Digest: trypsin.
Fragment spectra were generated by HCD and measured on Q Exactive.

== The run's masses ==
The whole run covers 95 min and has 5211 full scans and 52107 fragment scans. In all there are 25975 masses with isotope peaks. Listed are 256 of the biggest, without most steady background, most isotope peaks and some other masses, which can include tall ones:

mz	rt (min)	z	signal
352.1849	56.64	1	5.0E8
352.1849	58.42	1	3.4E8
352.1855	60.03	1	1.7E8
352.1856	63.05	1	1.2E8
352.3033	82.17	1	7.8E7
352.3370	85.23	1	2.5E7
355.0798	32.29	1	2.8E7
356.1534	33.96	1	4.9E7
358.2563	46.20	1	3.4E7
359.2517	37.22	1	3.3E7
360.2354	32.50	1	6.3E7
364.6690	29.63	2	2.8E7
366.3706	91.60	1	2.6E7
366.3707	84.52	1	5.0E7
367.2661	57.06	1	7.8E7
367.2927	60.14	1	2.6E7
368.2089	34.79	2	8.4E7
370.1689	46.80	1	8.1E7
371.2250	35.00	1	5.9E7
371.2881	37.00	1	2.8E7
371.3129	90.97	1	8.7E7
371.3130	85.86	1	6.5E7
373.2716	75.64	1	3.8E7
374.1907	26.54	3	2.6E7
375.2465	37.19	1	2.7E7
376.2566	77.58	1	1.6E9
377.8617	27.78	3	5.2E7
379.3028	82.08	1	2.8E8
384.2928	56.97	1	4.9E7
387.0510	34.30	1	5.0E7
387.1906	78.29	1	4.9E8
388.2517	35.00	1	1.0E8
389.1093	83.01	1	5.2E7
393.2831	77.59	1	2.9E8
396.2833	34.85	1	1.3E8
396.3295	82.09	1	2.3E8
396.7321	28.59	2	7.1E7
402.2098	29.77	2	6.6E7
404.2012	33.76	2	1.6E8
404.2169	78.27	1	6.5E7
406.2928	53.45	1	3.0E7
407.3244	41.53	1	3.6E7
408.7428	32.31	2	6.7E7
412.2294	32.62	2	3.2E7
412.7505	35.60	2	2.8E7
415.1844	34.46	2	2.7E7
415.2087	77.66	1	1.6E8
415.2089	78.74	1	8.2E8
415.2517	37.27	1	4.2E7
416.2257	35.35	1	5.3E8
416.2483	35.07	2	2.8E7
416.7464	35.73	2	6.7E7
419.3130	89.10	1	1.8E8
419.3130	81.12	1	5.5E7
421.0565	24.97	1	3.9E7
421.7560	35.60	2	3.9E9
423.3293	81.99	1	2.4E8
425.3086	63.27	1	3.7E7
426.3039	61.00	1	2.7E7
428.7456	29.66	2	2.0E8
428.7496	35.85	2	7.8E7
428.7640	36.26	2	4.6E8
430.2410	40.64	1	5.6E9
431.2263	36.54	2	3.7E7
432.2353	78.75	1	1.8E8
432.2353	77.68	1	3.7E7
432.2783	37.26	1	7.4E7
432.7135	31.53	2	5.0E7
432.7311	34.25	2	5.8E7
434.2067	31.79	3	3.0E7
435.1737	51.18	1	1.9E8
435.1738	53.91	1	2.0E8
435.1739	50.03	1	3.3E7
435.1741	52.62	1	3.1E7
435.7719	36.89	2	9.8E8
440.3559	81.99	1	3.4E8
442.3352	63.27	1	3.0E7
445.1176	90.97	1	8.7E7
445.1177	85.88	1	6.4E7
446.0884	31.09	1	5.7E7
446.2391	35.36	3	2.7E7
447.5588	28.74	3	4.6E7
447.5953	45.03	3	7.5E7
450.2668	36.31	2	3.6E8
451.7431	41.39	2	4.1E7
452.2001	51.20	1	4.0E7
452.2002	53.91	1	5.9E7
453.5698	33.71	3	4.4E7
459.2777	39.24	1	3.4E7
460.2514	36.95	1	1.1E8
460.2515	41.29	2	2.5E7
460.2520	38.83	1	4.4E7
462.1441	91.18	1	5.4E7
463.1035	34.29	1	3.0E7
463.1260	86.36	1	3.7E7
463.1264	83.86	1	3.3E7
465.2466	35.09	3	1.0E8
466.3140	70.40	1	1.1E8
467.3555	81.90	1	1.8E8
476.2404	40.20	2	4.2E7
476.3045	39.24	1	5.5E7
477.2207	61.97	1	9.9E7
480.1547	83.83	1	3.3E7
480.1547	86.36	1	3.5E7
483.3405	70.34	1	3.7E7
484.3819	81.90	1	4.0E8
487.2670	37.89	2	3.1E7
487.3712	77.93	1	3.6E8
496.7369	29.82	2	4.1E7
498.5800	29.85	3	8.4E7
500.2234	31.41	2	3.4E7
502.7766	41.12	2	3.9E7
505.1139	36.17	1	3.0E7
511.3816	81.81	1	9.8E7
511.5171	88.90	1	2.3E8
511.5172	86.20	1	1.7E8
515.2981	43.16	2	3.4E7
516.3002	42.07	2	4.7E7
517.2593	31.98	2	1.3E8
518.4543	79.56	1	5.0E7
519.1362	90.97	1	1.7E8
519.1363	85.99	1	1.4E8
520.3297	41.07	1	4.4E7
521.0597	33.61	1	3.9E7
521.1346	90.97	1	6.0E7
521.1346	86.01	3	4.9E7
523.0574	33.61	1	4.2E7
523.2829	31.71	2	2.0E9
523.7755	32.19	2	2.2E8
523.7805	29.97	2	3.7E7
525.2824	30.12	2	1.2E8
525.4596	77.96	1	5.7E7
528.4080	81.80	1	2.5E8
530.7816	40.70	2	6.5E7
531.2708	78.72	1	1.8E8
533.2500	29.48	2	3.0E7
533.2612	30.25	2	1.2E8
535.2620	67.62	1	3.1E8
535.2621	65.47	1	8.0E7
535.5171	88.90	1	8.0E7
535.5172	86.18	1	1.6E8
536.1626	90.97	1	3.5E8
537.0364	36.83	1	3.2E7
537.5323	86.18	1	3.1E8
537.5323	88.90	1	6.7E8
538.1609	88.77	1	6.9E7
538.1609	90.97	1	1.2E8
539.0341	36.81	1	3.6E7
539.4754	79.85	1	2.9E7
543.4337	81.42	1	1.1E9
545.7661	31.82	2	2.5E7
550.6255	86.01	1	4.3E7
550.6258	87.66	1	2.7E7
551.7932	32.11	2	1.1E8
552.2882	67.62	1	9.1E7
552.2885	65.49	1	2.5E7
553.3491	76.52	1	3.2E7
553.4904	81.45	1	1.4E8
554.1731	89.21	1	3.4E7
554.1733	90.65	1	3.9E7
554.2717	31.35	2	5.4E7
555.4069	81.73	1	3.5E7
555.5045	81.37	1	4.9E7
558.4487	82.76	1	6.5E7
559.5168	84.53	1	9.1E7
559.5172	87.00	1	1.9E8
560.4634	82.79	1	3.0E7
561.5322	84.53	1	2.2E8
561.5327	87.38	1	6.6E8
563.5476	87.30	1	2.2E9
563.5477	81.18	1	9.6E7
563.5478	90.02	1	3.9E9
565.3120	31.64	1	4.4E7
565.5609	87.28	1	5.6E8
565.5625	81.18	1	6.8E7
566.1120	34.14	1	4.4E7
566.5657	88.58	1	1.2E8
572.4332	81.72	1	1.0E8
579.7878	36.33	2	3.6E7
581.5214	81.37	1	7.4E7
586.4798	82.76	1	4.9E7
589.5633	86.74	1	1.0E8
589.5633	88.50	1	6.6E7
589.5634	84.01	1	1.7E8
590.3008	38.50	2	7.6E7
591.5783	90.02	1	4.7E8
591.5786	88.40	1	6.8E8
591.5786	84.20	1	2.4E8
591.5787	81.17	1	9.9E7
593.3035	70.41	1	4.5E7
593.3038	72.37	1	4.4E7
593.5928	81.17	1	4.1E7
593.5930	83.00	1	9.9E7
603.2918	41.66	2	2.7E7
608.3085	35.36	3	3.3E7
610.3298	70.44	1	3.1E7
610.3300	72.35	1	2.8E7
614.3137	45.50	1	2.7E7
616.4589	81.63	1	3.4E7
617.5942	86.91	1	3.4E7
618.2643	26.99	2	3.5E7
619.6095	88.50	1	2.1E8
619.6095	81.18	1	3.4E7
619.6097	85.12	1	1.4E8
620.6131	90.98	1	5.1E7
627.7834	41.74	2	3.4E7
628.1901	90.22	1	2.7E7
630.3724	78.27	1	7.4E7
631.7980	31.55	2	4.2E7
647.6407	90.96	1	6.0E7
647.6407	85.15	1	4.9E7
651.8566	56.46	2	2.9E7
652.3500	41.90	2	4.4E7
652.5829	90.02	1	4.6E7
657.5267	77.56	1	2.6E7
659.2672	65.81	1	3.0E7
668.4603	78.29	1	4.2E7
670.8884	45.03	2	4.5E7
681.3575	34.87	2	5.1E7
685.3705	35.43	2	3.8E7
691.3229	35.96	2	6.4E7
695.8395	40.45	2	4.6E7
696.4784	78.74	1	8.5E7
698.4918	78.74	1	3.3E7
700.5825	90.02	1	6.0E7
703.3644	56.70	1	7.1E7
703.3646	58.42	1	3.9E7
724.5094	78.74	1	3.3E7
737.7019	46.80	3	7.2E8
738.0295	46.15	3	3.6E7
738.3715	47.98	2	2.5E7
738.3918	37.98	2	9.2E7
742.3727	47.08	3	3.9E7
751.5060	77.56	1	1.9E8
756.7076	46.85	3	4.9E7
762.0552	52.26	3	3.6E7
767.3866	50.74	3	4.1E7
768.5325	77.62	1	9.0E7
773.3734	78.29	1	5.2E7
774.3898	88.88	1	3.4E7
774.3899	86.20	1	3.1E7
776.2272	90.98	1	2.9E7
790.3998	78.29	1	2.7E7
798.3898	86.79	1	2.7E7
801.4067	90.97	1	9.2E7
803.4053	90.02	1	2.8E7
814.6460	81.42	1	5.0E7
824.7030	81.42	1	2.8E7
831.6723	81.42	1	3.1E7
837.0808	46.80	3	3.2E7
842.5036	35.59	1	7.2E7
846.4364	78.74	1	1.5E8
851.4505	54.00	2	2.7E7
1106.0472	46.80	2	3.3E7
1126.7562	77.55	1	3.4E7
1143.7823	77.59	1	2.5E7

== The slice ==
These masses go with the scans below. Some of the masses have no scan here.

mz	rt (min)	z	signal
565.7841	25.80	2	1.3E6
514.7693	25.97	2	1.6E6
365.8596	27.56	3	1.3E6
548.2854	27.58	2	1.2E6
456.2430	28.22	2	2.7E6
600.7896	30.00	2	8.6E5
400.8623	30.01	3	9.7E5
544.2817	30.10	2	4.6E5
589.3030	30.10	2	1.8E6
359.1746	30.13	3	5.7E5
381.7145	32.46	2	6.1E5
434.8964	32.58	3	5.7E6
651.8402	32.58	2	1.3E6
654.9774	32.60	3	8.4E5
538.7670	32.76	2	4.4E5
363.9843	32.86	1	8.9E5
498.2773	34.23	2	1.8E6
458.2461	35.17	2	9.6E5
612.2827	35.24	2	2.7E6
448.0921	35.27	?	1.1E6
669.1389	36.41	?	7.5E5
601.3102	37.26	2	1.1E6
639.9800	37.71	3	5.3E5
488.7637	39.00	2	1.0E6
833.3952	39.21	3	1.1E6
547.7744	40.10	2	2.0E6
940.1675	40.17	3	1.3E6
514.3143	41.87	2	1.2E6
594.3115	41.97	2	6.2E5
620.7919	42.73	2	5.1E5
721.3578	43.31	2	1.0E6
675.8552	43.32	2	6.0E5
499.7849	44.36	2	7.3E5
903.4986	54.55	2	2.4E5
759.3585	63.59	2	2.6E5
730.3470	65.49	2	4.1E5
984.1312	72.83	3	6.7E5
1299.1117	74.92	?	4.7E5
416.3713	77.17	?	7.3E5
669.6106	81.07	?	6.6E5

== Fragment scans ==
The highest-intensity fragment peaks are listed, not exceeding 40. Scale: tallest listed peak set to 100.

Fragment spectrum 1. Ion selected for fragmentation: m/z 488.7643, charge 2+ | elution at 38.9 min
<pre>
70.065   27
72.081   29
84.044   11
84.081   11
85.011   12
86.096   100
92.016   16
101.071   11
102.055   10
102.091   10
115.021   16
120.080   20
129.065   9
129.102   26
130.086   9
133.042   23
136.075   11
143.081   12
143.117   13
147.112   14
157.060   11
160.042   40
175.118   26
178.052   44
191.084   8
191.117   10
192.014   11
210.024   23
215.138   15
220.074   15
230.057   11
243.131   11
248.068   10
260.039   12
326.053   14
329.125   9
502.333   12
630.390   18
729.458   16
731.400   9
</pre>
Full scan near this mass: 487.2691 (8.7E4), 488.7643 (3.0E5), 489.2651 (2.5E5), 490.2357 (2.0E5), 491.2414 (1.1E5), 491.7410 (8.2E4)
Peak annotations: 175.118 is y(1); 502.333 is y(4); 630.390 is y(5); 729.458 is y(6); 248.068 is b(2); 230.057 is b(2)-H2O; 329.125 is b(3)-H2O; 133.042 is a(1); 220.074 is a(2); 72.081 is Imm-V; 84.044 is Imm-Q-NH3; 86.096 is Imm-L/I; 101.071 is Imm-Q
Ranking: {"C(+57.02)SVQTLLR": 0.99}

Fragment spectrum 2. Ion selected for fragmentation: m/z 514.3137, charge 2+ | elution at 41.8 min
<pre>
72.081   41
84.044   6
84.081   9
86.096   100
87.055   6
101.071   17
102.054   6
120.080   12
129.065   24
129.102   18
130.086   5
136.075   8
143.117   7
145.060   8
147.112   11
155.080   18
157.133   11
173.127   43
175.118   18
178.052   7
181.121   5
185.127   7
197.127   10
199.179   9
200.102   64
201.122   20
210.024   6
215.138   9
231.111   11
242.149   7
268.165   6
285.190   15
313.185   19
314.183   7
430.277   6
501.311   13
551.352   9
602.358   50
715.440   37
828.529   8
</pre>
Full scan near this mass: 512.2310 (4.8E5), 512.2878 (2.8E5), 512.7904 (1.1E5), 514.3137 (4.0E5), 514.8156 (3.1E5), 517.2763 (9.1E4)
Peak annotations: 175.118 is y(1); 430.277 is y(4); 501.311 is y(5); 602.358 is y(6); 715.440 is y(7); 828.529 is y(8); 129.065 is b(2); 200.102 is b(3); 313.185 is b(4); 314.183 is y(3)-NH3; 101.071 is a(2); 285.190 is a(4); 157.133 is int. AL-CO; 185.127 is int. AL; 197.127 is int. IT-H2O; 215.138 is int. IT; 72.081 is Imm-V; 86.096 is Imm-L/I
Ranking: {"GAALITAVGVR": 0.99}

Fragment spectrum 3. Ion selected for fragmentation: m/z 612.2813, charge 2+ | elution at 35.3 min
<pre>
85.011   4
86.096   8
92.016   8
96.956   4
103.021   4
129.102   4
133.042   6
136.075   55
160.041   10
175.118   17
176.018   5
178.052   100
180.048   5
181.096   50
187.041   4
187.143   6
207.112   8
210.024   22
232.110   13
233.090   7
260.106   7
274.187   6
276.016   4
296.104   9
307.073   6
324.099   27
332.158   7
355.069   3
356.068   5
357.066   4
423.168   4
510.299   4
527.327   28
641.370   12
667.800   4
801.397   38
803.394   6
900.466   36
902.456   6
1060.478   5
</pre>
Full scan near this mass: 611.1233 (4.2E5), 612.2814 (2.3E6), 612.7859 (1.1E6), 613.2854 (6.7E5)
Peak annotations: 175.118 is y(1); 274.187 is y(2); 527.327 is y(5); 641.370 is y(6); 801.397 is y(7); 900.466 is y(8); 324.099 is b(2); 423.168 is b(3); 510.299 is y(5)-NH3; 296.104 is a(2); 232.110 is int. C(+57.02)V-CO; 260.106 is int. C(+57.02)V; 133.042 is Imm-C(cam); 136.075 is Imm-Y
Ranking: {"YC(+57.02)VC(+57.02)NPGVVR": 0.99}

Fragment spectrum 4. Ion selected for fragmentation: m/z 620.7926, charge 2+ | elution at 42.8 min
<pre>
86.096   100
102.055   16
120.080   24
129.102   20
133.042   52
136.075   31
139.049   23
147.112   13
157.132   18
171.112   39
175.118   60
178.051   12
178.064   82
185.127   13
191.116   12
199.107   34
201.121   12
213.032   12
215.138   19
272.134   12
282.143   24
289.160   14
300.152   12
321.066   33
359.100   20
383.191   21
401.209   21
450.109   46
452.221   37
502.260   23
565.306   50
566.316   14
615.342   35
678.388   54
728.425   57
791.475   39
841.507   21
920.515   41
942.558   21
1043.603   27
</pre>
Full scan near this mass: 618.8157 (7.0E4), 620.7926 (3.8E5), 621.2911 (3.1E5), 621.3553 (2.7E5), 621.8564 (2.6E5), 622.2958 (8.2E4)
Peak annotations: 175.118 is y(1); 289.160 is y(2); 452.221 is y(3); 565.306 is y(4); 678.388 is y(5); 791.475 is y(6); 920.515 is y(7); 321.066 is b(2); 450.109 is b(3); 272.134 is y(2)-NH3; 133.042 is a(1); 86.096 is Imm-L/I; 102.055 is Imm-E; 136.075 is Imm-Y
Ranking: {"C(+57.02)C(+57.02)ELLLYNR": 0.99}
Apparently also in the isolation window: TPTTILLTPER, charge 2, m/z 621.36; its peaks: 199.107 is b(2); 300.152 is b(3); 401.209 is y(3); 502.260 is y(4); 615.342 is y(5); 728.425 is y(6); 841.507 is y(7); 942.558 is y(8); 1043.603 is y(9)

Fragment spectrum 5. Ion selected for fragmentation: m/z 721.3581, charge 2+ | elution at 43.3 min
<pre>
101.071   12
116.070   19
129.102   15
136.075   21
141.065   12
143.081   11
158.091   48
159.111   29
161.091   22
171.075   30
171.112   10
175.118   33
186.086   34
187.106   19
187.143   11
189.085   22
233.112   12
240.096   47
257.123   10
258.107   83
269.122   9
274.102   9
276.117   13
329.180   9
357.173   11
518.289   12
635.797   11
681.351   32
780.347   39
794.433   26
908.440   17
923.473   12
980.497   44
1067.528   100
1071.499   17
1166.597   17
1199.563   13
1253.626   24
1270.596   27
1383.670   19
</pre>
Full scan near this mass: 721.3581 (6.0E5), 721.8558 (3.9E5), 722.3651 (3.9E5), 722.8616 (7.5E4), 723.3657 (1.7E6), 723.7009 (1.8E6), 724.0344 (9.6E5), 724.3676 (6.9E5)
Peak annotations: 175.118 is y(1); 518.289 is y(4); 681.351 is y(5); 794.433 is y(6); 923.473 is y(7); 980.497 is y(8); 1067.528 is y(9); 1166.597 is y(10); 1253.626 is y(11); 189.085 is b(2); 276.117 is b(3); 158.091 is y(1)-NH3; 171.075 is b(2)-H2O; 258.107 is b(3)-H2O; 357.173 is b(4)-H2O; 161.091 is a(2); 159.111 is int. SV-CO; 187.106 is int. SV; 274.102 is int. SGE; 136.075 is Imm-Y
Ranking: {"STSVSGEIYTLER": 0.99}

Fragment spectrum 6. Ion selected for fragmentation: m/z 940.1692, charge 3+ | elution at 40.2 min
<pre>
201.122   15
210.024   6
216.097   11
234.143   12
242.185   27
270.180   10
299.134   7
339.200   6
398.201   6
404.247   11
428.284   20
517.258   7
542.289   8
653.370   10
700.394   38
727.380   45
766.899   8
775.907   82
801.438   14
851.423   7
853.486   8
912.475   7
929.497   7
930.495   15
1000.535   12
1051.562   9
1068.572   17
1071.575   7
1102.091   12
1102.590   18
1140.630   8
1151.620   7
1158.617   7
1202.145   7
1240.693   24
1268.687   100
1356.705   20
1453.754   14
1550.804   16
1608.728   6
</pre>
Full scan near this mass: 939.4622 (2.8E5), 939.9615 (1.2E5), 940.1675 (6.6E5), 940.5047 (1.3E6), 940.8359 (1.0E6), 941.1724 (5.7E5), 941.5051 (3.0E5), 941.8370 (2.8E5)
Peak annotations: 234.143 is y(2); 404.247 is y(4); 700.394 is y(7); 801.438 is y(8); 929.497 is y(9); 1000.535 is y(10); 1071.575 is y(11); 1356.705 is y(14); 1453.754 is y(15); 727.380 is y(15)^2; 1550.804 is y(16); 775.907 is y(16)^2; 1051.562 is y(21)^2; 1102.091 is y(22)^2; 1151.620 is y(23)^2; 1202.145 is y(24)^2; 201.122 is b(2); 517.258 is b(5); 930.495 is b(9); 1140.630 is b(11); 1268.687 is b(12); 766.899 is y(16)-H2O^2; 398.201 is b(4)-H2O; 912.475 is b(9)-H2O; 1240.693 is a(12); 216.097 is int. SQ; 339.200 is int. PLQ; 1102.590 is y(22)^2 isotope
Ranking: {"SISQTVTGRPLQPPPTSAAQTPAQGLSK": 0.99}

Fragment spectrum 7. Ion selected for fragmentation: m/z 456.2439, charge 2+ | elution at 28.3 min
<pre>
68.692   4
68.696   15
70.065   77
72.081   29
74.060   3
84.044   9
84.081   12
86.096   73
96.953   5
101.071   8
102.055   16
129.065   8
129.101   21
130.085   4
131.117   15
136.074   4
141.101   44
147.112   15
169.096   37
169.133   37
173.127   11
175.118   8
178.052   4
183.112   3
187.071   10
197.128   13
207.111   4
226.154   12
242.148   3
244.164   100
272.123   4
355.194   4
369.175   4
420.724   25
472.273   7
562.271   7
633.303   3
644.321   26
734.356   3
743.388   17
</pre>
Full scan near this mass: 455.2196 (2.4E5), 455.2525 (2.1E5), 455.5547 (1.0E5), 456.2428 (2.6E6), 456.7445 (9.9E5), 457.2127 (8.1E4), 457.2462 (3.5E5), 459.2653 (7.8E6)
Peak annotations: 147.112 is y(1); 244.164 is y(2); 472.273 is y(4); 644.321 is y(6); 743.388 is y(7); 420.724 is y(8)^2; 169.096 is b(2); 129.101 is y(1)-H2O; 130.085 is y(1)-NH3; 226.154 is y(2)-H2O; 355.194 is y(3)-H2O; 141.101 is a(2); 169.133 is int. PV-CO; 197.128 is int. PV; 272.123 is int. VGD; 369.175 is int. PVGD; 70.065 is Imm-P; 72.081 is Imm-V; 84.044 is Imm-E-H2O; 84.081 is Imm-K-NH3; 102.055 is Imm-E
Ranking: {"APVGDVEPK": 0.99}

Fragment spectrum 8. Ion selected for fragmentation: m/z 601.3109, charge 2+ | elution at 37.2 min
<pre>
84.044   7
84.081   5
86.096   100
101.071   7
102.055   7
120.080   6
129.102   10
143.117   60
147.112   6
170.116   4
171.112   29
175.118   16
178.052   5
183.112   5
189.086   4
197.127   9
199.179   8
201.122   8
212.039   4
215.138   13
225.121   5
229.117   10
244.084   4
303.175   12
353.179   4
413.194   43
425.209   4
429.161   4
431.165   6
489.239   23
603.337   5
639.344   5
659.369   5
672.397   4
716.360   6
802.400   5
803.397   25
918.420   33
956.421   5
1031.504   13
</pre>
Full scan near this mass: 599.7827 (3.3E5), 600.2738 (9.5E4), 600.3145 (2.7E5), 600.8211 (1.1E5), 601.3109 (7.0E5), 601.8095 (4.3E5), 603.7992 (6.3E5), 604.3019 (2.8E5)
Peak annotations: 175.118 is y(1); 303.175 is y(2); 489.239 is y(4); 716.360 is y(6); 803.397 is y(7); 918.420 is y(8); 1031.504 is y(9); 171.112 is b(2); 143.117 is a(2); 201.122 is int. ID-CO; 229.117 is int. ID; 84.044 is Imm-E-H2O; 86.096 is Imm-L/I; 101.071 is Imm-Q; 102.055 is Imm-E
Ranking: {"GIIDSNIGEQR": 0.99}

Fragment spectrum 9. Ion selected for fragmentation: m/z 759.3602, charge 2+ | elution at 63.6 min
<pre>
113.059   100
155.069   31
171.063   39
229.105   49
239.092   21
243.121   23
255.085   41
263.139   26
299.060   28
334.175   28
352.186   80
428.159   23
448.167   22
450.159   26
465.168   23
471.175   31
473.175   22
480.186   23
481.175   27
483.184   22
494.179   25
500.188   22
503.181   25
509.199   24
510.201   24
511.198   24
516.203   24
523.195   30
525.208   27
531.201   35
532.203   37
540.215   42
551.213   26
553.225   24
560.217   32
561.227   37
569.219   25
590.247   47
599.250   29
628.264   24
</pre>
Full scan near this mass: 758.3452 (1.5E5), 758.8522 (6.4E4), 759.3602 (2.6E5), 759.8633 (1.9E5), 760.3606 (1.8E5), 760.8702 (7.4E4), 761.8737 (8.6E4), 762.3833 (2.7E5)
Peak annotations: no assignments
Ranking: none found

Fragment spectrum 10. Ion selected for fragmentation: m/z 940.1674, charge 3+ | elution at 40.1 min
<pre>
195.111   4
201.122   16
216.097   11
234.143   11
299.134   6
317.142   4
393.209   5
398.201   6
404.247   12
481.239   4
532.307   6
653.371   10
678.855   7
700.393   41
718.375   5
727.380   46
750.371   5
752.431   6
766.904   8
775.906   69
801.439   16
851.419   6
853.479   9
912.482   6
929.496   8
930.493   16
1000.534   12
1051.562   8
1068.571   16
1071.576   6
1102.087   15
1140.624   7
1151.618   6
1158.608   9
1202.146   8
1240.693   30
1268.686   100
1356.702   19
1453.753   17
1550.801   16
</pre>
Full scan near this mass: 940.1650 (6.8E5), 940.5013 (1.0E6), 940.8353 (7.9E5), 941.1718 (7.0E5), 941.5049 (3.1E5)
The same precursor as scan 6 and at about the same time. Recurring here: that scan's y(15), y(15)^2, y(16), y(16)^2, y(21)^2, y(22)^2, y(23)^2 and y(24)^2.
Peak annotations: 234.143 is y(2); 404.247 is y(4); 532.307 is y(5); 700.393 is y(7); 801.439 is y(8); 929.496 is y(9); 1000.534 is y(10); 1071.576 is y(11); 1158.608 is y(12); 1356.702 is y(14); 678.855 is y(14)^2; 1453.753 is y(15); 727.380 is y(15)^2; 1550.801 is y(16); 775.906 is y(16)^2; 1051.562 is y(21)^2; 1102.087 is y(22)^2; 1151.618 is y(23)^2; 1202.146 is y(24)^2; 201.122 is b(2); 930.493 is b(9); 1140.624 is b(11); 1268.686 is b(12); 718.375 is y(15)-H2O^2; 766.904 is y(16)-H2O^2; 398.201 is b(4)-H2O; 912.482 is b(9)-H2O; 1240.693 is a(12); 195.111 is int. PP; 216.097 is int. SQ; 299.134 is int. SQT-H2O; 317.142 is int. SQT; 393.209 is int. PPPT
Ranking: {"SISQTVTGRPLQPPPTSAAQTPAQGLSK": 0.99}

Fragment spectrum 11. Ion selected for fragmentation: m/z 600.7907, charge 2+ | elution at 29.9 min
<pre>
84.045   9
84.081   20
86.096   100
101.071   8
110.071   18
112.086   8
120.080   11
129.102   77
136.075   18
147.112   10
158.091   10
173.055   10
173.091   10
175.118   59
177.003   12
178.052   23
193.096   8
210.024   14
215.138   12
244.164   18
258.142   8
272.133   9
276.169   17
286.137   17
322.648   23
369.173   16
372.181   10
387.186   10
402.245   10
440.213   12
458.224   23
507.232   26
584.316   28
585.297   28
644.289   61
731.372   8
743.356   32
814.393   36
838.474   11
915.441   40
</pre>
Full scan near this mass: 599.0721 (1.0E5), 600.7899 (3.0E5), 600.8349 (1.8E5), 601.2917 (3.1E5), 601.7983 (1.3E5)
Peak annotations: 175.118 is y(1); 276.169 is y(2); 507.232 is y(4); 644.289 is y(5); 322.648 is y(5)^2; 743.356 is y(6); 372.181 is y(6)^2; 814.393 is y(7); 915.441 is y(8); 173.055 is b(2); 286.137 is b(3); 387.186 is b(4); 458.224 is b(5); 158.091 is y(1)-NH3; 369.173 is b(4)-H2O; 440.213 is b(5)-H2O; 258.142 is a(3); 173.091 is int. TA; 215.138 is int. LT; 86.096 is Imm-L/I; 110.071 is Imm-H; 112.086 is Imm-R-NH3
Ranking: {"DGLTAVHC(+57.02)ATR": 0.99}

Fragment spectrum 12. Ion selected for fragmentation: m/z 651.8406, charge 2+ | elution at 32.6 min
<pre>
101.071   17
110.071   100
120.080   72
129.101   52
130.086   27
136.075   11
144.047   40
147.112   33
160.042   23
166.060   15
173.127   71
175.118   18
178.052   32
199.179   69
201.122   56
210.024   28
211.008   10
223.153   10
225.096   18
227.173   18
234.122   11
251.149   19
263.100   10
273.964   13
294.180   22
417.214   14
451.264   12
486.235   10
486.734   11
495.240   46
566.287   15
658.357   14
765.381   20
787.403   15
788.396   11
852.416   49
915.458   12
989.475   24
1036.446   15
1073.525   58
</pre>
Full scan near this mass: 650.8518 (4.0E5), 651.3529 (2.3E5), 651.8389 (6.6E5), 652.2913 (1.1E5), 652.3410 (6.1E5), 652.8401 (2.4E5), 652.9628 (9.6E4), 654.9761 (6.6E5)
Peak annotations: 147.112 is y(1); 294.180 is y(2); 566.287 is y(5); 765.381 is y(7); 852.416 is y(8); 989.475 is y(9); 495.240 is y(9)^2; 201.122 is b(2); 451.264 is b(4); 129.101 is y(1)-H2O; 130.086 is y(1)-NH3; 486.235 is y(9)-H2O^2; 173.127 is a(2); 223.153 is int. IH-CO; 225.096 is int. HS; 251.149 is int. IH; 101.071 is Imm-Q; 110.071 is Imm-H; 120.080 is Imm-F; 486.734 is y(9)-H2O^2 isotope
Ranking: {"SIIHSAQTGNFK": 0.99}
Apparently also in the isolation window: IIGTQEQLNQR, charge 2, m/z 650.35; its peaks: 175.118 is y(1); 227.173 is b(2); 658.357 is y(5); 787.403 is y(6); 915.458 is y(7); 1073.525 is y(9)

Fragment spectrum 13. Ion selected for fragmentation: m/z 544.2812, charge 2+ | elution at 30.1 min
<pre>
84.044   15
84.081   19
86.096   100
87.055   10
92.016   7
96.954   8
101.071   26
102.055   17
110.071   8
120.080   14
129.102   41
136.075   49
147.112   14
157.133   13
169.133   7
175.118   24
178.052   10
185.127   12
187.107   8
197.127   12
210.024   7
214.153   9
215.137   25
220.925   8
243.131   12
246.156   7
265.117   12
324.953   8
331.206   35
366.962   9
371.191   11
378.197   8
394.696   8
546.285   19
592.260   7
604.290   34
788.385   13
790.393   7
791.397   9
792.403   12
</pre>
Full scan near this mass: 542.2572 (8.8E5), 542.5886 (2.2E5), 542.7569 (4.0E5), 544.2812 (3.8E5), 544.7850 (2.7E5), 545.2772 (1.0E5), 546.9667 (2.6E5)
Peak annotations: 147.112 is y(1); 378.197 is y(4); 604.290 is y(6); 243.131 is b(2); 371.191 is b(3); 129.102 is y(1)-H2O; 215.137 is a(2); 84.044 is Imm-E-H2O; 84.081 is Imm-K-NH3; 86.096 is Imm-L/I; 101.071 is Imm-Q; 102.055 is Imm-E
Ranking: {"LEQIPEGSSK": 0.99}

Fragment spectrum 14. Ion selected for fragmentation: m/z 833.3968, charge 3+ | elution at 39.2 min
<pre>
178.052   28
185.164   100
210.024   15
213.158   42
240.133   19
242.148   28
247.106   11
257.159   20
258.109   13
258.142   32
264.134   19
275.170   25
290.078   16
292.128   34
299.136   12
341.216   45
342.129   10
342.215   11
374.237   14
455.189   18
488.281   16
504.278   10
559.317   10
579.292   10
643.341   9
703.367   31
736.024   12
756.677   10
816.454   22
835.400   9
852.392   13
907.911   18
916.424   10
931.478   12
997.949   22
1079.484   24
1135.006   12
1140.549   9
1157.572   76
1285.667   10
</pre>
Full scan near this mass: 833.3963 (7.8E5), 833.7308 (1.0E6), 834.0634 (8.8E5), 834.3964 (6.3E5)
Peak annotations: 275.170 is y(2); 374.237 is y(3); 488.281 is y(4); 559.317 is y(5); 703.367 is y(7); 816.454 is y(8); 931.478 is y(9); 1157.572 is y(11); 579.292 is y(11)^2; 1285.667 is y(12); 643.341 is y(12)^2; 852.392 is y(15)^2; 916.424 is y(16)^2; 997.949 is y(17)^2; 1079.484 is y(18)^2; 213.158 is b(2); 341.216 is b(3); 504.278 is b(4); 257.159 is y(2)-H2O; 258.142 is y(2)-NH3; 1140.549 is y(11)-NH3; 907.911 is y(16)-NH3^2; 1135.006 is y(19)-NH3^2; 185.164 is a(2); 242.148 is int. LQ; 258.109 is int. QE; 264.134 is int. QY-CO; 290.078 is int. EC(+57.02); 292.128 is int. QY; 342.129 is int. PED; 455.189 is int. QYY
Ranking: {"VLQYYQEC(+57.02)EKPEDLGSANVQK": 0.99}

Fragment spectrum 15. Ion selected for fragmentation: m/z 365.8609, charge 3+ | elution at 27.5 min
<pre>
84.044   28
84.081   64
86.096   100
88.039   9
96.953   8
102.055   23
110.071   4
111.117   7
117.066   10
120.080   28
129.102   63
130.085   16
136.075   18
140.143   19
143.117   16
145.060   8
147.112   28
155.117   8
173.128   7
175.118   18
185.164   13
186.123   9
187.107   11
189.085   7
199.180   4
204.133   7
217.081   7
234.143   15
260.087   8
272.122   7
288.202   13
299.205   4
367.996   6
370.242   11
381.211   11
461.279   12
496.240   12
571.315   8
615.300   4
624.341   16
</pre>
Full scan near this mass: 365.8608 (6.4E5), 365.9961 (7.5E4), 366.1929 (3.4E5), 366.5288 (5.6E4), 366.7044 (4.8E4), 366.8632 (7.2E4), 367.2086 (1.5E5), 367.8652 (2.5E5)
Peak annotations: 147.112 is y(1); 234.143 is y(2); 381.211 is y(3); 496.240 is y(4); 299.205 is b(3); 370.242 is b(4); 129.102 is y(1)-H2O; 130.085 is y(1)-NH3; 84.044 is Imm-E-H2O; 84.081 is Imm-K-NH3; 88.039 is Imm-D; 102.055 is Imm-E; 120.080 is Imm-F
Ranking: {"KVAAETDFSK": 0.90}

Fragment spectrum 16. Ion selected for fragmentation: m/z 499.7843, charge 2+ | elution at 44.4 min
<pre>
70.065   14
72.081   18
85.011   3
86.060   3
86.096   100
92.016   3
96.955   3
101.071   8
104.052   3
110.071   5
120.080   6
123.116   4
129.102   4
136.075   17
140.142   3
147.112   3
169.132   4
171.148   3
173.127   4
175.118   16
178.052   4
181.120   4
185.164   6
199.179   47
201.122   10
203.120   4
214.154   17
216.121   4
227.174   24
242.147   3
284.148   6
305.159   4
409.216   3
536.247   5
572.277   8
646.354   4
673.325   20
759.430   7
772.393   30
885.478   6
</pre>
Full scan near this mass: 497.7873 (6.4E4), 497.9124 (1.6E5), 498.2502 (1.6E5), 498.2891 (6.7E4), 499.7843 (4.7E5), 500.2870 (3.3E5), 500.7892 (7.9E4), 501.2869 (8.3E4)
Peak annotations: 175.118 is y(1); 409.216 is y(3); 572.277 is y(4); 673.325 is y(5); 772.393 is y(6); 885.478 is y(7); 227.174 is b(2); 305.159 is y(2)-NH3; 199.179 is a(2); 173.127 is int. VT-CO; 201.122 is int. VT; 72.081 is Imm-V; 86.096 is Imm-L/I; 120.080 is Imm-F; 136.075 is Imm-Y
Ranking: {"ILVTYSFR": 0.99}

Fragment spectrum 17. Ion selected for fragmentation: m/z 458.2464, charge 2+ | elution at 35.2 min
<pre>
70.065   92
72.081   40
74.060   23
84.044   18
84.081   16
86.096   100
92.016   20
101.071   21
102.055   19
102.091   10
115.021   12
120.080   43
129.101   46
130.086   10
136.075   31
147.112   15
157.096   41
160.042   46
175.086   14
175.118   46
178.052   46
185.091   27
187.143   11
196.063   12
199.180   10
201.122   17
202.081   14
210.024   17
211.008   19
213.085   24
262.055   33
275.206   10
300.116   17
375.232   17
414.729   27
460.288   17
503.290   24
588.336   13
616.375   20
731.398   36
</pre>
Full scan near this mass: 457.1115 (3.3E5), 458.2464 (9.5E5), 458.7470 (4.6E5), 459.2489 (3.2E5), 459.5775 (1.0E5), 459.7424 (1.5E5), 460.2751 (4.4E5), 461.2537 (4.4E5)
Peak annotations: 175.118 is y(1); 375.232 is y(3); 503.290 is y(4); 616.375 is y(5); 731.398 is y(6); 414.729 is y(7)^2; 185.091 is b(2); 300.116 is b(3); 157.096 is a(2); 201.122 is int. SL; 213.085 is int. PD; 70.065 is Imm-P; 84.044 is Imm-Q-NH3; 86.096 is Imm-L/I; 101.071 is Imm-Q
Ranking: {"SPDLQSLR": 0.99}

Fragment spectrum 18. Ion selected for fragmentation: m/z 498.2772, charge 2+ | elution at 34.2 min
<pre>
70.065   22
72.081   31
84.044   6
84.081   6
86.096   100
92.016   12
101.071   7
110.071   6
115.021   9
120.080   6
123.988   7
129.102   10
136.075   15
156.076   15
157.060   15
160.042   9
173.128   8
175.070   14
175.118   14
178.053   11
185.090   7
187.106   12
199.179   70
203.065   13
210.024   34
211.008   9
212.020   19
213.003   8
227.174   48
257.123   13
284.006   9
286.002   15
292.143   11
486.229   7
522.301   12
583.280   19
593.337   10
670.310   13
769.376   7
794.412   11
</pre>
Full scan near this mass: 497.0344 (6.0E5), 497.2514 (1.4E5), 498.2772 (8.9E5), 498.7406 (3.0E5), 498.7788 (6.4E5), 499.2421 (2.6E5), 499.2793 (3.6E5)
Peak annotations: 156.076 is y(1); 257.123 is y(2); 486.229 is y(4); 583.280 is y(5); 292.143 is y(5)^2; 670.310 is y(6); 769.376 is y(7); 227.174 is b(2); 199.179 is a(2); 185.090 is int. SP; 187.106 is int. VS; 70.065 is Imm-P; 72.081 is Imm-V; 84.044 is Imm-Q-NH3; 86.096 is Imm-L/I; 101.071 is Imm-Q; 110.071 is Imm-H
Ranking: {"LLVSPTQTH": 0.99}

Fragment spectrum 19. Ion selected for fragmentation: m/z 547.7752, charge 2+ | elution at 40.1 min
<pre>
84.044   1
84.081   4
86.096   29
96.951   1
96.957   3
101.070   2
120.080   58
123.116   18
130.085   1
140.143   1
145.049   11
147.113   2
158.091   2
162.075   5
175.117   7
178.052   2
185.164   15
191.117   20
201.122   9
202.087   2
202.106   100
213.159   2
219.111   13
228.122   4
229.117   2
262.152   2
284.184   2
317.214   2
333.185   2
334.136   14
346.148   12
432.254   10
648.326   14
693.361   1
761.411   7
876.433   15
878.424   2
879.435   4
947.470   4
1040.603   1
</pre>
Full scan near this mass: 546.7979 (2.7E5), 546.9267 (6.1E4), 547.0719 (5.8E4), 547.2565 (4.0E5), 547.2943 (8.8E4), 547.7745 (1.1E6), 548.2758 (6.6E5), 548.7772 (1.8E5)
Peak annotations: 175.117 is y(1); 262.152 is y(2); 333.185 is y(3); 432.254 is y(4); 648.326 is y(6); 761.411 is y(7); 876.433 is y(8); 947.470 is y(9); 219.111 is b(2); 334.136 is b(3); 158.091 is y(1)-NH3; 191.117 is a(2); 201.122 is int. DL-CO; 229.117 is int. DL; 86.096 is Imm-L/I; 120.080 is Imm-F
Ranking: {"FADLTDVASR": 0.99}

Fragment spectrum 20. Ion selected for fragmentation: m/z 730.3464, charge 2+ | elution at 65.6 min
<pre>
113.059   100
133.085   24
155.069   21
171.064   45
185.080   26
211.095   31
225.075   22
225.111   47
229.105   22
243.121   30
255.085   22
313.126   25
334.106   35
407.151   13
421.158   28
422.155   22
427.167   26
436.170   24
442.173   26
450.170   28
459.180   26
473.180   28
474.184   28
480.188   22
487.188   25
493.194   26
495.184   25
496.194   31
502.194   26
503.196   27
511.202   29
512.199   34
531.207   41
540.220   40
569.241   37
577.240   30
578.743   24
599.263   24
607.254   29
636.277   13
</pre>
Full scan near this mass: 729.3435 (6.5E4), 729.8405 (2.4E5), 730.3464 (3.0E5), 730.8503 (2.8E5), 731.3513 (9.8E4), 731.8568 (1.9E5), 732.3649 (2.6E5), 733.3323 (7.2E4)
Peak annotations: no assignments
Ranking: no reliable match

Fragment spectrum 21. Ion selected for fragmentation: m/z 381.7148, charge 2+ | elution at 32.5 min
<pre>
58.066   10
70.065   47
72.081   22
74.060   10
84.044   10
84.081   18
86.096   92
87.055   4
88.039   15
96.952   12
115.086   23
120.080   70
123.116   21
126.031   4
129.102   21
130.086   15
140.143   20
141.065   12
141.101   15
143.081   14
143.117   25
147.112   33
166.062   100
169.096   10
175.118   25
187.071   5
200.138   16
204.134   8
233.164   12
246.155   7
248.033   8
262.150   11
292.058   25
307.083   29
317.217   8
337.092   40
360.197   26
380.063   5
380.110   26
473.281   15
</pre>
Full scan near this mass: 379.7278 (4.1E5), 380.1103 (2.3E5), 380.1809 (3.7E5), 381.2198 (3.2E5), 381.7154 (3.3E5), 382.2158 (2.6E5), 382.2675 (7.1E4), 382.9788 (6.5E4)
Peak annotations: 175.118 is y(1); 360.197 is y(3); 473.281 is y(4); 143.081 is b(2); 115.086 is a(2); 84.044 is Imm-Q-NH3; 86.096 is Imm-L/I; 120.080 is Imm-F
Ranking: {"AAFLGQR": 0.95}

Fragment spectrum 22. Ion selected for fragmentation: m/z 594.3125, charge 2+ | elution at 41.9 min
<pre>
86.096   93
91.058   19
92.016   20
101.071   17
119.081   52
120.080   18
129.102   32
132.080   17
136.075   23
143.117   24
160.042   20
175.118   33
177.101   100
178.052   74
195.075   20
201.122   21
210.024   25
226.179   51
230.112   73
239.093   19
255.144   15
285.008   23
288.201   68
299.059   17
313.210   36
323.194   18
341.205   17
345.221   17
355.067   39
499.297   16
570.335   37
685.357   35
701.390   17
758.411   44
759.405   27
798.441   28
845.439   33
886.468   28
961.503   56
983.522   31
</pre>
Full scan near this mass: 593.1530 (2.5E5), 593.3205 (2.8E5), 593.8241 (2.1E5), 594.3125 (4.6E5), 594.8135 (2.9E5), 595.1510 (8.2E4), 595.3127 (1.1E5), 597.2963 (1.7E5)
Peak annotations: no assignments
Ranking: no reliable match

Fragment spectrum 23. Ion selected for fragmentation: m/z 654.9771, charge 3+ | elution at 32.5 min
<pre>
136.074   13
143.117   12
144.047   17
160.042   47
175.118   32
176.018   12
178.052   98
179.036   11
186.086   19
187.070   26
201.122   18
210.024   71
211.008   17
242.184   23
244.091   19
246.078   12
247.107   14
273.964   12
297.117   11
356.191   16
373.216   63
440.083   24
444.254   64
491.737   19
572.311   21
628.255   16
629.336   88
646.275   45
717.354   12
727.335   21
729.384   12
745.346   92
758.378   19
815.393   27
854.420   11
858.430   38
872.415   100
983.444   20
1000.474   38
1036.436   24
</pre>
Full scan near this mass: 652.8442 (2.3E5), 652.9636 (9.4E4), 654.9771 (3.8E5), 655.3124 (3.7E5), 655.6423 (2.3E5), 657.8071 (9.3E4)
Peak annotations: 175.118 is y(1); 373.216 is y(3); 444.254 is y(4); 572.311 is y(5); 629.336 is y(6); 758.378 is y(7); 815.393 is y(8); 872.415 is y(9); 1000.474 is y(10); 187.070 is b(1); 356.191 is y(3)-NH3; 983.444 is y(10)-NH3; 491.737 is y(10)-H2O^2; 186.086 is int. QG; 244.091 is int. GGE; 136.074 is Imm-Y
Ranking: {"(+57.02)-EVYMGNVIQGGEGQAPTR": 0.90}

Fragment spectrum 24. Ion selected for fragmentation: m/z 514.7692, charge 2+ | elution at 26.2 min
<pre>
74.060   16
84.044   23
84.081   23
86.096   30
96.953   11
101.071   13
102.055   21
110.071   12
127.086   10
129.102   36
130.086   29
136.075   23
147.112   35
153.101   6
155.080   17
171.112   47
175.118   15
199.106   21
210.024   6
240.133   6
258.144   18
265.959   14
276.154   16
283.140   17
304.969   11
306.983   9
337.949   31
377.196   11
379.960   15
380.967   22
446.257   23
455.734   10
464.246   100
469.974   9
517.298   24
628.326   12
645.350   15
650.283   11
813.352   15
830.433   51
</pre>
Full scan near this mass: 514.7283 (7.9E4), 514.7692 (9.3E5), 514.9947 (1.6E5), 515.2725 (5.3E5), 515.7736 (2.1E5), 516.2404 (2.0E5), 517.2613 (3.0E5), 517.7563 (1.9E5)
Peak annotations: 147.112 is y(1); 276.154 is y(2); 446.257 is y(4); 517.298 is y(5); 645.350 is y(6); 830.433 is y(8); 464.246 is y(9)^2; 199.106 is b(2); 129.102 is y(1)-H2O; 130.086 is y(1)-NH3; 258.144 is y(2)-H2O; 628.326 is y(6)-NH3; 455.734 is y(9)-NH3^2; 74.060 is a(1); 171.112 is a(2); 127.086 is int. PG-CO; 155.080 is int. PG; 283.140 is int. PGQ; 84.044 is Imm-E-H2O; 84.081 is Imm-K-NH3; 86.096 is Imm-L/I; 101.071 is Imm-Q; 102.055 is Imm-E
Ranking: {"TPGQQAGLEK": 0.99}

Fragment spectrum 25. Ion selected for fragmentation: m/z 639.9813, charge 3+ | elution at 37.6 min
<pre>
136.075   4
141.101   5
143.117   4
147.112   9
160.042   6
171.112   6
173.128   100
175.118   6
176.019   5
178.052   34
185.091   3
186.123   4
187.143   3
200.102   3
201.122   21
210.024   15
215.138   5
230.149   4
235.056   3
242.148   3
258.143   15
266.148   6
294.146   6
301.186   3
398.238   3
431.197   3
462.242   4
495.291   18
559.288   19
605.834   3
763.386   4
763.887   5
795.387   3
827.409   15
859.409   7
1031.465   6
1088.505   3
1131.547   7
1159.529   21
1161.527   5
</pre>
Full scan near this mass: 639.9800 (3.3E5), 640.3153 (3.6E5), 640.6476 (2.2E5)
Peak annotations: 147.112 is y(1); 294.146 is y(2); 559.288 is y(5); 795.387 is y(14)^2; 859.409 is y(16)^2; 201.122 is b(2); 258.143 is b(3); 301.186 is y(3)-CH4SO; 398.238 is y(4)-CH4SO; 495.291 is y(5)-CH4SO; 763.386 is y(14)-CH4SO^2; 827.409 is y(16)-CH4SO^2; 173.128 is a(2); 230.149 is a(3); 143.117 is int. IG-CO; 171.112 is int. IG; 200.102 is int. GAA; 242.148 is int. IGA; 266.148 is int. APP; 136.075 is Imm-Y; 763.887 is y(14)-CH4SO^2 isotope
Ranking: {"SIGAAEDDRPYLAPPAM(+15.99)K": 0.90}

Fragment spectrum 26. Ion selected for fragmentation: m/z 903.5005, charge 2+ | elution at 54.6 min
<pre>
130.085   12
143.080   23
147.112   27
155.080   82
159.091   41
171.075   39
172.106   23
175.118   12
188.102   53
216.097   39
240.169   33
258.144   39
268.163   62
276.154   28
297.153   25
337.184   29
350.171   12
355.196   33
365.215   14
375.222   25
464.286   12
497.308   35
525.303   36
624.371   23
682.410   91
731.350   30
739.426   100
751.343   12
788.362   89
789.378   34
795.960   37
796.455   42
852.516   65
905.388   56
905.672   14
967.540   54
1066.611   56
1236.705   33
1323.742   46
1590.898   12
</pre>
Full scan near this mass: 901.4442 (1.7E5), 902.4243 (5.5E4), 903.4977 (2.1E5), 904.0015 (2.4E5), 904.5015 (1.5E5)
Peak annotations: 147.112 is y(1); 276.154 is y(2); 375.222 is y(3); 682.410 is y(6); 739.426 is y(7); 852.516 is y(8); 967.540 is y(9); 1066.611 is y(10); 1236.705 is y(12); 1323.742 is y(13); 1590.898 is y(16); 795.960 is y(16)^2; 216.097 is b(2); 130.085 is y(1)-NH3; 258.144 is y(2)-H2O; 188.102 is a(2); 155.080 is int. PG; 268.163 is int. PGL; 355.196 is int. PGLS; 365.215 is int. LGPP; 525.303 is int. PGLSGL; 796.455 is y(16)^2 isotope
Ranking: {"NTPGLSGLVDLGPPLVEK": 0.99}

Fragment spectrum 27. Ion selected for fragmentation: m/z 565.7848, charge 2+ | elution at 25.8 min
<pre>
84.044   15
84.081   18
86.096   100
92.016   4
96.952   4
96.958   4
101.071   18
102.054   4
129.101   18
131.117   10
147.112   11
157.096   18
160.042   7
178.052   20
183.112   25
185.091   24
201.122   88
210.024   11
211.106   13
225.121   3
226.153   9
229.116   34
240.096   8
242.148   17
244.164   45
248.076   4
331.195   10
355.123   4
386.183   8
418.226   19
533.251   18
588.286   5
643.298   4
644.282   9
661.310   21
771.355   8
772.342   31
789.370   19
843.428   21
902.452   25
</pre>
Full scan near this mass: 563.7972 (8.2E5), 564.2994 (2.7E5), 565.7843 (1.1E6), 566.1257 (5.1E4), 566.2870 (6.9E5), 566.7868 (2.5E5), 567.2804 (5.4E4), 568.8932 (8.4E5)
Peak annotations: 147.112 is y(1); 244.164 is y(2); 331.195 is y(3); 418.226 is y(4); 533.251 is y(5); 661.310 is y(6); 789.370 is y(7); 902.452 is y(8); 229.116 is b(2); 129.101 is y(1)-H2O; 226.153 is y(2)-H2O; 643.298 is y(6)-H2O; 644.282 is y(6)-NH3; 771.355 is y(7)-H2O; 772.342 is y(7)-NH3; 386.183 is y(7)-H2O^2; 211.106 is b(2)-H2O; 102.054 is a(1); 201.122 is a(2); 157.096 is int. SP-CO; 185.091 is int. SP; 242.148 is int. IQ; 84.044 is Imm-E-H2O; 84.081 is Imm-K-NH3; 86.096 is Imm-L/I; 101.071 is Imm-Q
Ranking: {"EVIQQDSSPK": 0.99}

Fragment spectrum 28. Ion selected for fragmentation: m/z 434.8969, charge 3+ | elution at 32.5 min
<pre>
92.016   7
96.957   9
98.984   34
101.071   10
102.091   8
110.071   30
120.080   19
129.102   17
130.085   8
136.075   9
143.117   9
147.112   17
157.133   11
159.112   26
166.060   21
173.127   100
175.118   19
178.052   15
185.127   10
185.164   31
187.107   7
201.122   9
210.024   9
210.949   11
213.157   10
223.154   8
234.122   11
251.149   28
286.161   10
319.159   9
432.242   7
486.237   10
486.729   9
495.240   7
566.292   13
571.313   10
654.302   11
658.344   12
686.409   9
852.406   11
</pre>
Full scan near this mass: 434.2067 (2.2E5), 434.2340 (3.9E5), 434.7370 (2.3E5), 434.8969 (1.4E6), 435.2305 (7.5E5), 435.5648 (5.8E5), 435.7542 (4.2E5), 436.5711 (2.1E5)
Same neutral mass as scan 12, in a different charge state and at about the same time. Shared peaks include scan 12's b(2), y(1), y(5), y(8) and y(9)^2.
Peak annotations: 147.112 is y(1); 566.292 is y(5); 852.406 is y(8); 495.240 is y(9)^2; 201.122 is b(2); 129.102 is y(1)-H2O; 130.085 is y(1)-NH3; 486.237 is y(9)-H2O^2; 486.729 is y(9)-NH3^2; 173.127 is a(2); 101.071 is Imm-Q; 110.071 is Imm-H; 120.080 is Imm-F
Ranking: {"SIIHSAQTGNFK": 0.90}

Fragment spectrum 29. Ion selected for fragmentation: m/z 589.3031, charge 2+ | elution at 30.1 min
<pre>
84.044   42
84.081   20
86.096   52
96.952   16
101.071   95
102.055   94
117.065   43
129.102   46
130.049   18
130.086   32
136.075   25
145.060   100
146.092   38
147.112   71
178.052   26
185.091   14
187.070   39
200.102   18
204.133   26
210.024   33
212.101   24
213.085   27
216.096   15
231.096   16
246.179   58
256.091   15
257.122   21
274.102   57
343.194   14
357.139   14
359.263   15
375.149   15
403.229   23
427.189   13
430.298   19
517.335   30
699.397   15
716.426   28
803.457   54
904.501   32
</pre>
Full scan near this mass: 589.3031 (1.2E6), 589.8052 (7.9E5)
Peak annotations: 147.112 is y(1); 246.179 is y(2); 359.263 is y(3); 430.298 is y(4); 517.335 is y(5); 716.426 is y(7); 803.457 is y(8); 904.501 is y(9); 145.060 is b(2); 274.102 is b(3); 375.149 is b(4); 129.102 is y(1)-H2O; 130.086 is y(1)-NH3; 699.397 is y(7)-NH3; 256.091 is b(3)-H2O; 357.139 is b(4)-H2O; 117.065 is a(2); 187.070 is int. GE; 200.102 is int. QA; 213.085 is int. ET-H2O; 216.096 is int. SQ; 231.096 is int. ET; 343.194 is int. ASAI; 84.044 is Imm-E-H2O; 84.081 is Imm-K-NH3; 86.096 is Imm-L/I; 101.071 is Imm-Q; 102.055 is Imm-E
Ranking: {"SGETSQASAIVK": 0.99}

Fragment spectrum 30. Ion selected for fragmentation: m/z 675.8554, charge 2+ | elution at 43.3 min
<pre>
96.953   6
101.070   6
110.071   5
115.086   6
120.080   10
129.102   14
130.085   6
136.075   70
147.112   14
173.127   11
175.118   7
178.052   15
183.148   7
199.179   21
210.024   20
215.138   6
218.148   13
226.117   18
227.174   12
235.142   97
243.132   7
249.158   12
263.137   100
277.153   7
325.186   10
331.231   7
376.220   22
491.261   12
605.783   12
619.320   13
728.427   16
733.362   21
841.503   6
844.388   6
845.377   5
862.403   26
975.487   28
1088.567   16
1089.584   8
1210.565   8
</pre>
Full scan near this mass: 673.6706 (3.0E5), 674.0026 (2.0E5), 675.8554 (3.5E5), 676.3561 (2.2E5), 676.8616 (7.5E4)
Peak annotations: 147.112 is y(1); 218.148 is y(2); 331.231 is y(3); 491.261 is y(4); 619.320 is y(6); 733.362 is y(7); 862.403 is y(8); 975.487 is y(9); 1088.567 is y(10); 263.137 is b(2); 376.220 is b(3); 129.102 is y(1)-H2O; 130.085 is y(1)-NH3; 844.388 is y(8)-H2O; 845.377 is y(8)-NH3; 235.142 is a(2); 199.179 is int. LL-CO; 215.138 is int. LE-CO; 227.174 is int. LL; 243.132 is int. LE; 249.158 is int. YL-CO; 277.153 is int. YL; 136.075 is Imm-Y
Ranking: {"VYLLENGAC(+57.02)IAK": 0.99}

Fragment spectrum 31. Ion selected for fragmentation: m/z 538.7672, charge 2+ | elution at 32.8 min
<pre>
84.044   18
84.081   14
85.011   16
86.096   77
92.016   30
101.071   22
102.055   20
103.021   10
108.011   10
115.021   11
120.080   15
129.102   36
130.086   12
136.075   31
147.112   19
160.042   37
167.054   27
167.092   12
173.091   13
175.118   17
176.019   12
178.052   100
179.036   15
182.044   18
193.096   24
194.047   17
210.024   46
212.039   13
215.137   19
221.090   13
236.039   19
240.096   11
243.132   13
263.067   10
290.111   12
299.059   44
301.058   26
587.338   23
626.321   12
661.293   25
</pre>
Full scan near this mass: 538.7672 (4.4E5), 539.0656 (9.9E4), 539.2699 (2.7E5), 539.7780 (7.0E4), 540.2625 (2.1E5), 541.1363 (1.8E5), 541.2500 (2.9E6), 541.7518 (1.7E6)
Peak annotations: 147.112 is y(1); 587.338 is y(5); 263.067 is b(2); 129.102 is y(1)-H2O; 130.086 is y(1)-NH3; 84.044 is Imm-E-H2O; 84.081 is Imm-K-NH3; 86.096 is Imm-L/I; 101.071 is Imm-Q; 102.055 is Imm-E
Ranking: {"DM(+15.99)QVPTIEK": 0.90}

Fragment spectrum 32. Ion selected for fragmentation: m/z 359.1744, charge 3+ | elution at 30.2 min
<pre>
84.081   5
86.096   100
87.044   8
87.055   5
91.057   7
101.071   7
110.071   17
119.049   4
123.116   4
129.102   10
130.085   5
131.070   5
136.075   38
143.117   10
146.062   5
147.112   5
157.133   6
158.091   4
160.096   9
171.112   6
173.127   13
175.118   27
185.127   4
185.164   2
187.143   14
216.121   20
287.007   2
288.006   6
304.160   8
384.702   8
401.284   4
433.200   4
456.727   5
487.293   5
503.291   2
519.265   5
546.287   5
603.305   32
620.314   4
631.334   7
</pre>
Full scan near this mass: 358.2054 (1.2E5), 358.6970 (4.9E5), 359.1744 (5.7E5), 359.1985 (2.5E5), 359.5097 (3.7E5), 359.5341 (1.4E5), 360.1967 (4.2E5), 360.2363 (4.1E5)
Peak annotations: 175.118 is y(1); 401.284 is y(3); 631.334 is y(5); 384.702 is y(6)^2; 456.727 is y(8)^2; 158.091 is y(1)-NH3; 86.096 is Imm-L/I; 110.071 is Imm-H; 136.075 is Imm-Y
Ranking: {"YSGHDDLIR": 0.99}

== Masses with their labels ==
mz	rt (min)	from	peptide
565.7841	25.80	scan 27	EVIQQDSSPK
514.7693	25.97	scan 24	TPGQQAGLEK
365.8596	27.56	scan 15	KVAAETDFSK
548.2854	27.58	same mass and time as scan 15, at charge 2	KVAAETDFSK
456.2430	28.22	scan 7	APVGDVEPK
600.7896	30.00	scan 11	DGLTAVHC(+57.02)ATR
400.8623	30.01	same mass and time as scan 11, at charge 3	DGLTAVHC(+57.02)ATR
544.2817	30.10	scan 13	LEQIPEGSSK
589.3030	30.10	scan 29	SGETSQASAIVK
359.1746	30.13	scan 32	YSGHDDLIR
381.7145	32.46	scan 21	AAFLGQR
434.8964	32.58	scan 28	SIIHSAQTGNFK
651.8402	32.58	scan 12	SIIHSAQTGNFK
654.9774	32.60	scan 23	(+57.02)-EVYMGNVIQGGEGQAPTR
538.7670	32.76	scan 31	DM(+15.99)QVPTIEK
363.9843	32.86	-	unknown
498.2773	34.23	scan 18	LLVSPTQTH
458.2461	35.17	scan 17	SPDLQSLR
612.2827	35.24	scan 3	YC(+57.02)VC(+57.02)NPGVVR
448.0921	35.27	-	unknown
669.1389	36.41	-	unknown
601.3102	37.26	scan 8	GIIDSNIGEQR
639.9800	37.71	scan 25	SIGAAEDDRPYLAPPAM(+15.99)K
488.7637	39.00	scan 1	C(+57.02)SVQTLLR
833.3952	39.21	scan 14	VLQYYQEC(+57.02)EKPEDLGSANVQK
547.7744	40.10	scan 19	FADLTDVASR
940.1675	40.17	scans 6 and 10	SISQTVTGRPLQPPPTSAAQTPAQGLSK
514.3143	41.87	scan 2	GAALITAVGVR
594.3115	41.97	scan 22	unknown
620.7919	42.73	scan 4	C(+57.02)C(+57.02)ELLLYNR
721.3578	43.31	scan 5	STSVSGEIYTLER
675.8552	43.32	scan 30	VYLLENGAC(+57.02)IAK
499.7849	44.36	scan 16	ILVTYSFR
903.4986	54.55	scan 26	NTPGLSGLVDLGPPLVEK
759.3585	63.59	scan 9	unknown
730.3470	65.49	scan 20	unknown
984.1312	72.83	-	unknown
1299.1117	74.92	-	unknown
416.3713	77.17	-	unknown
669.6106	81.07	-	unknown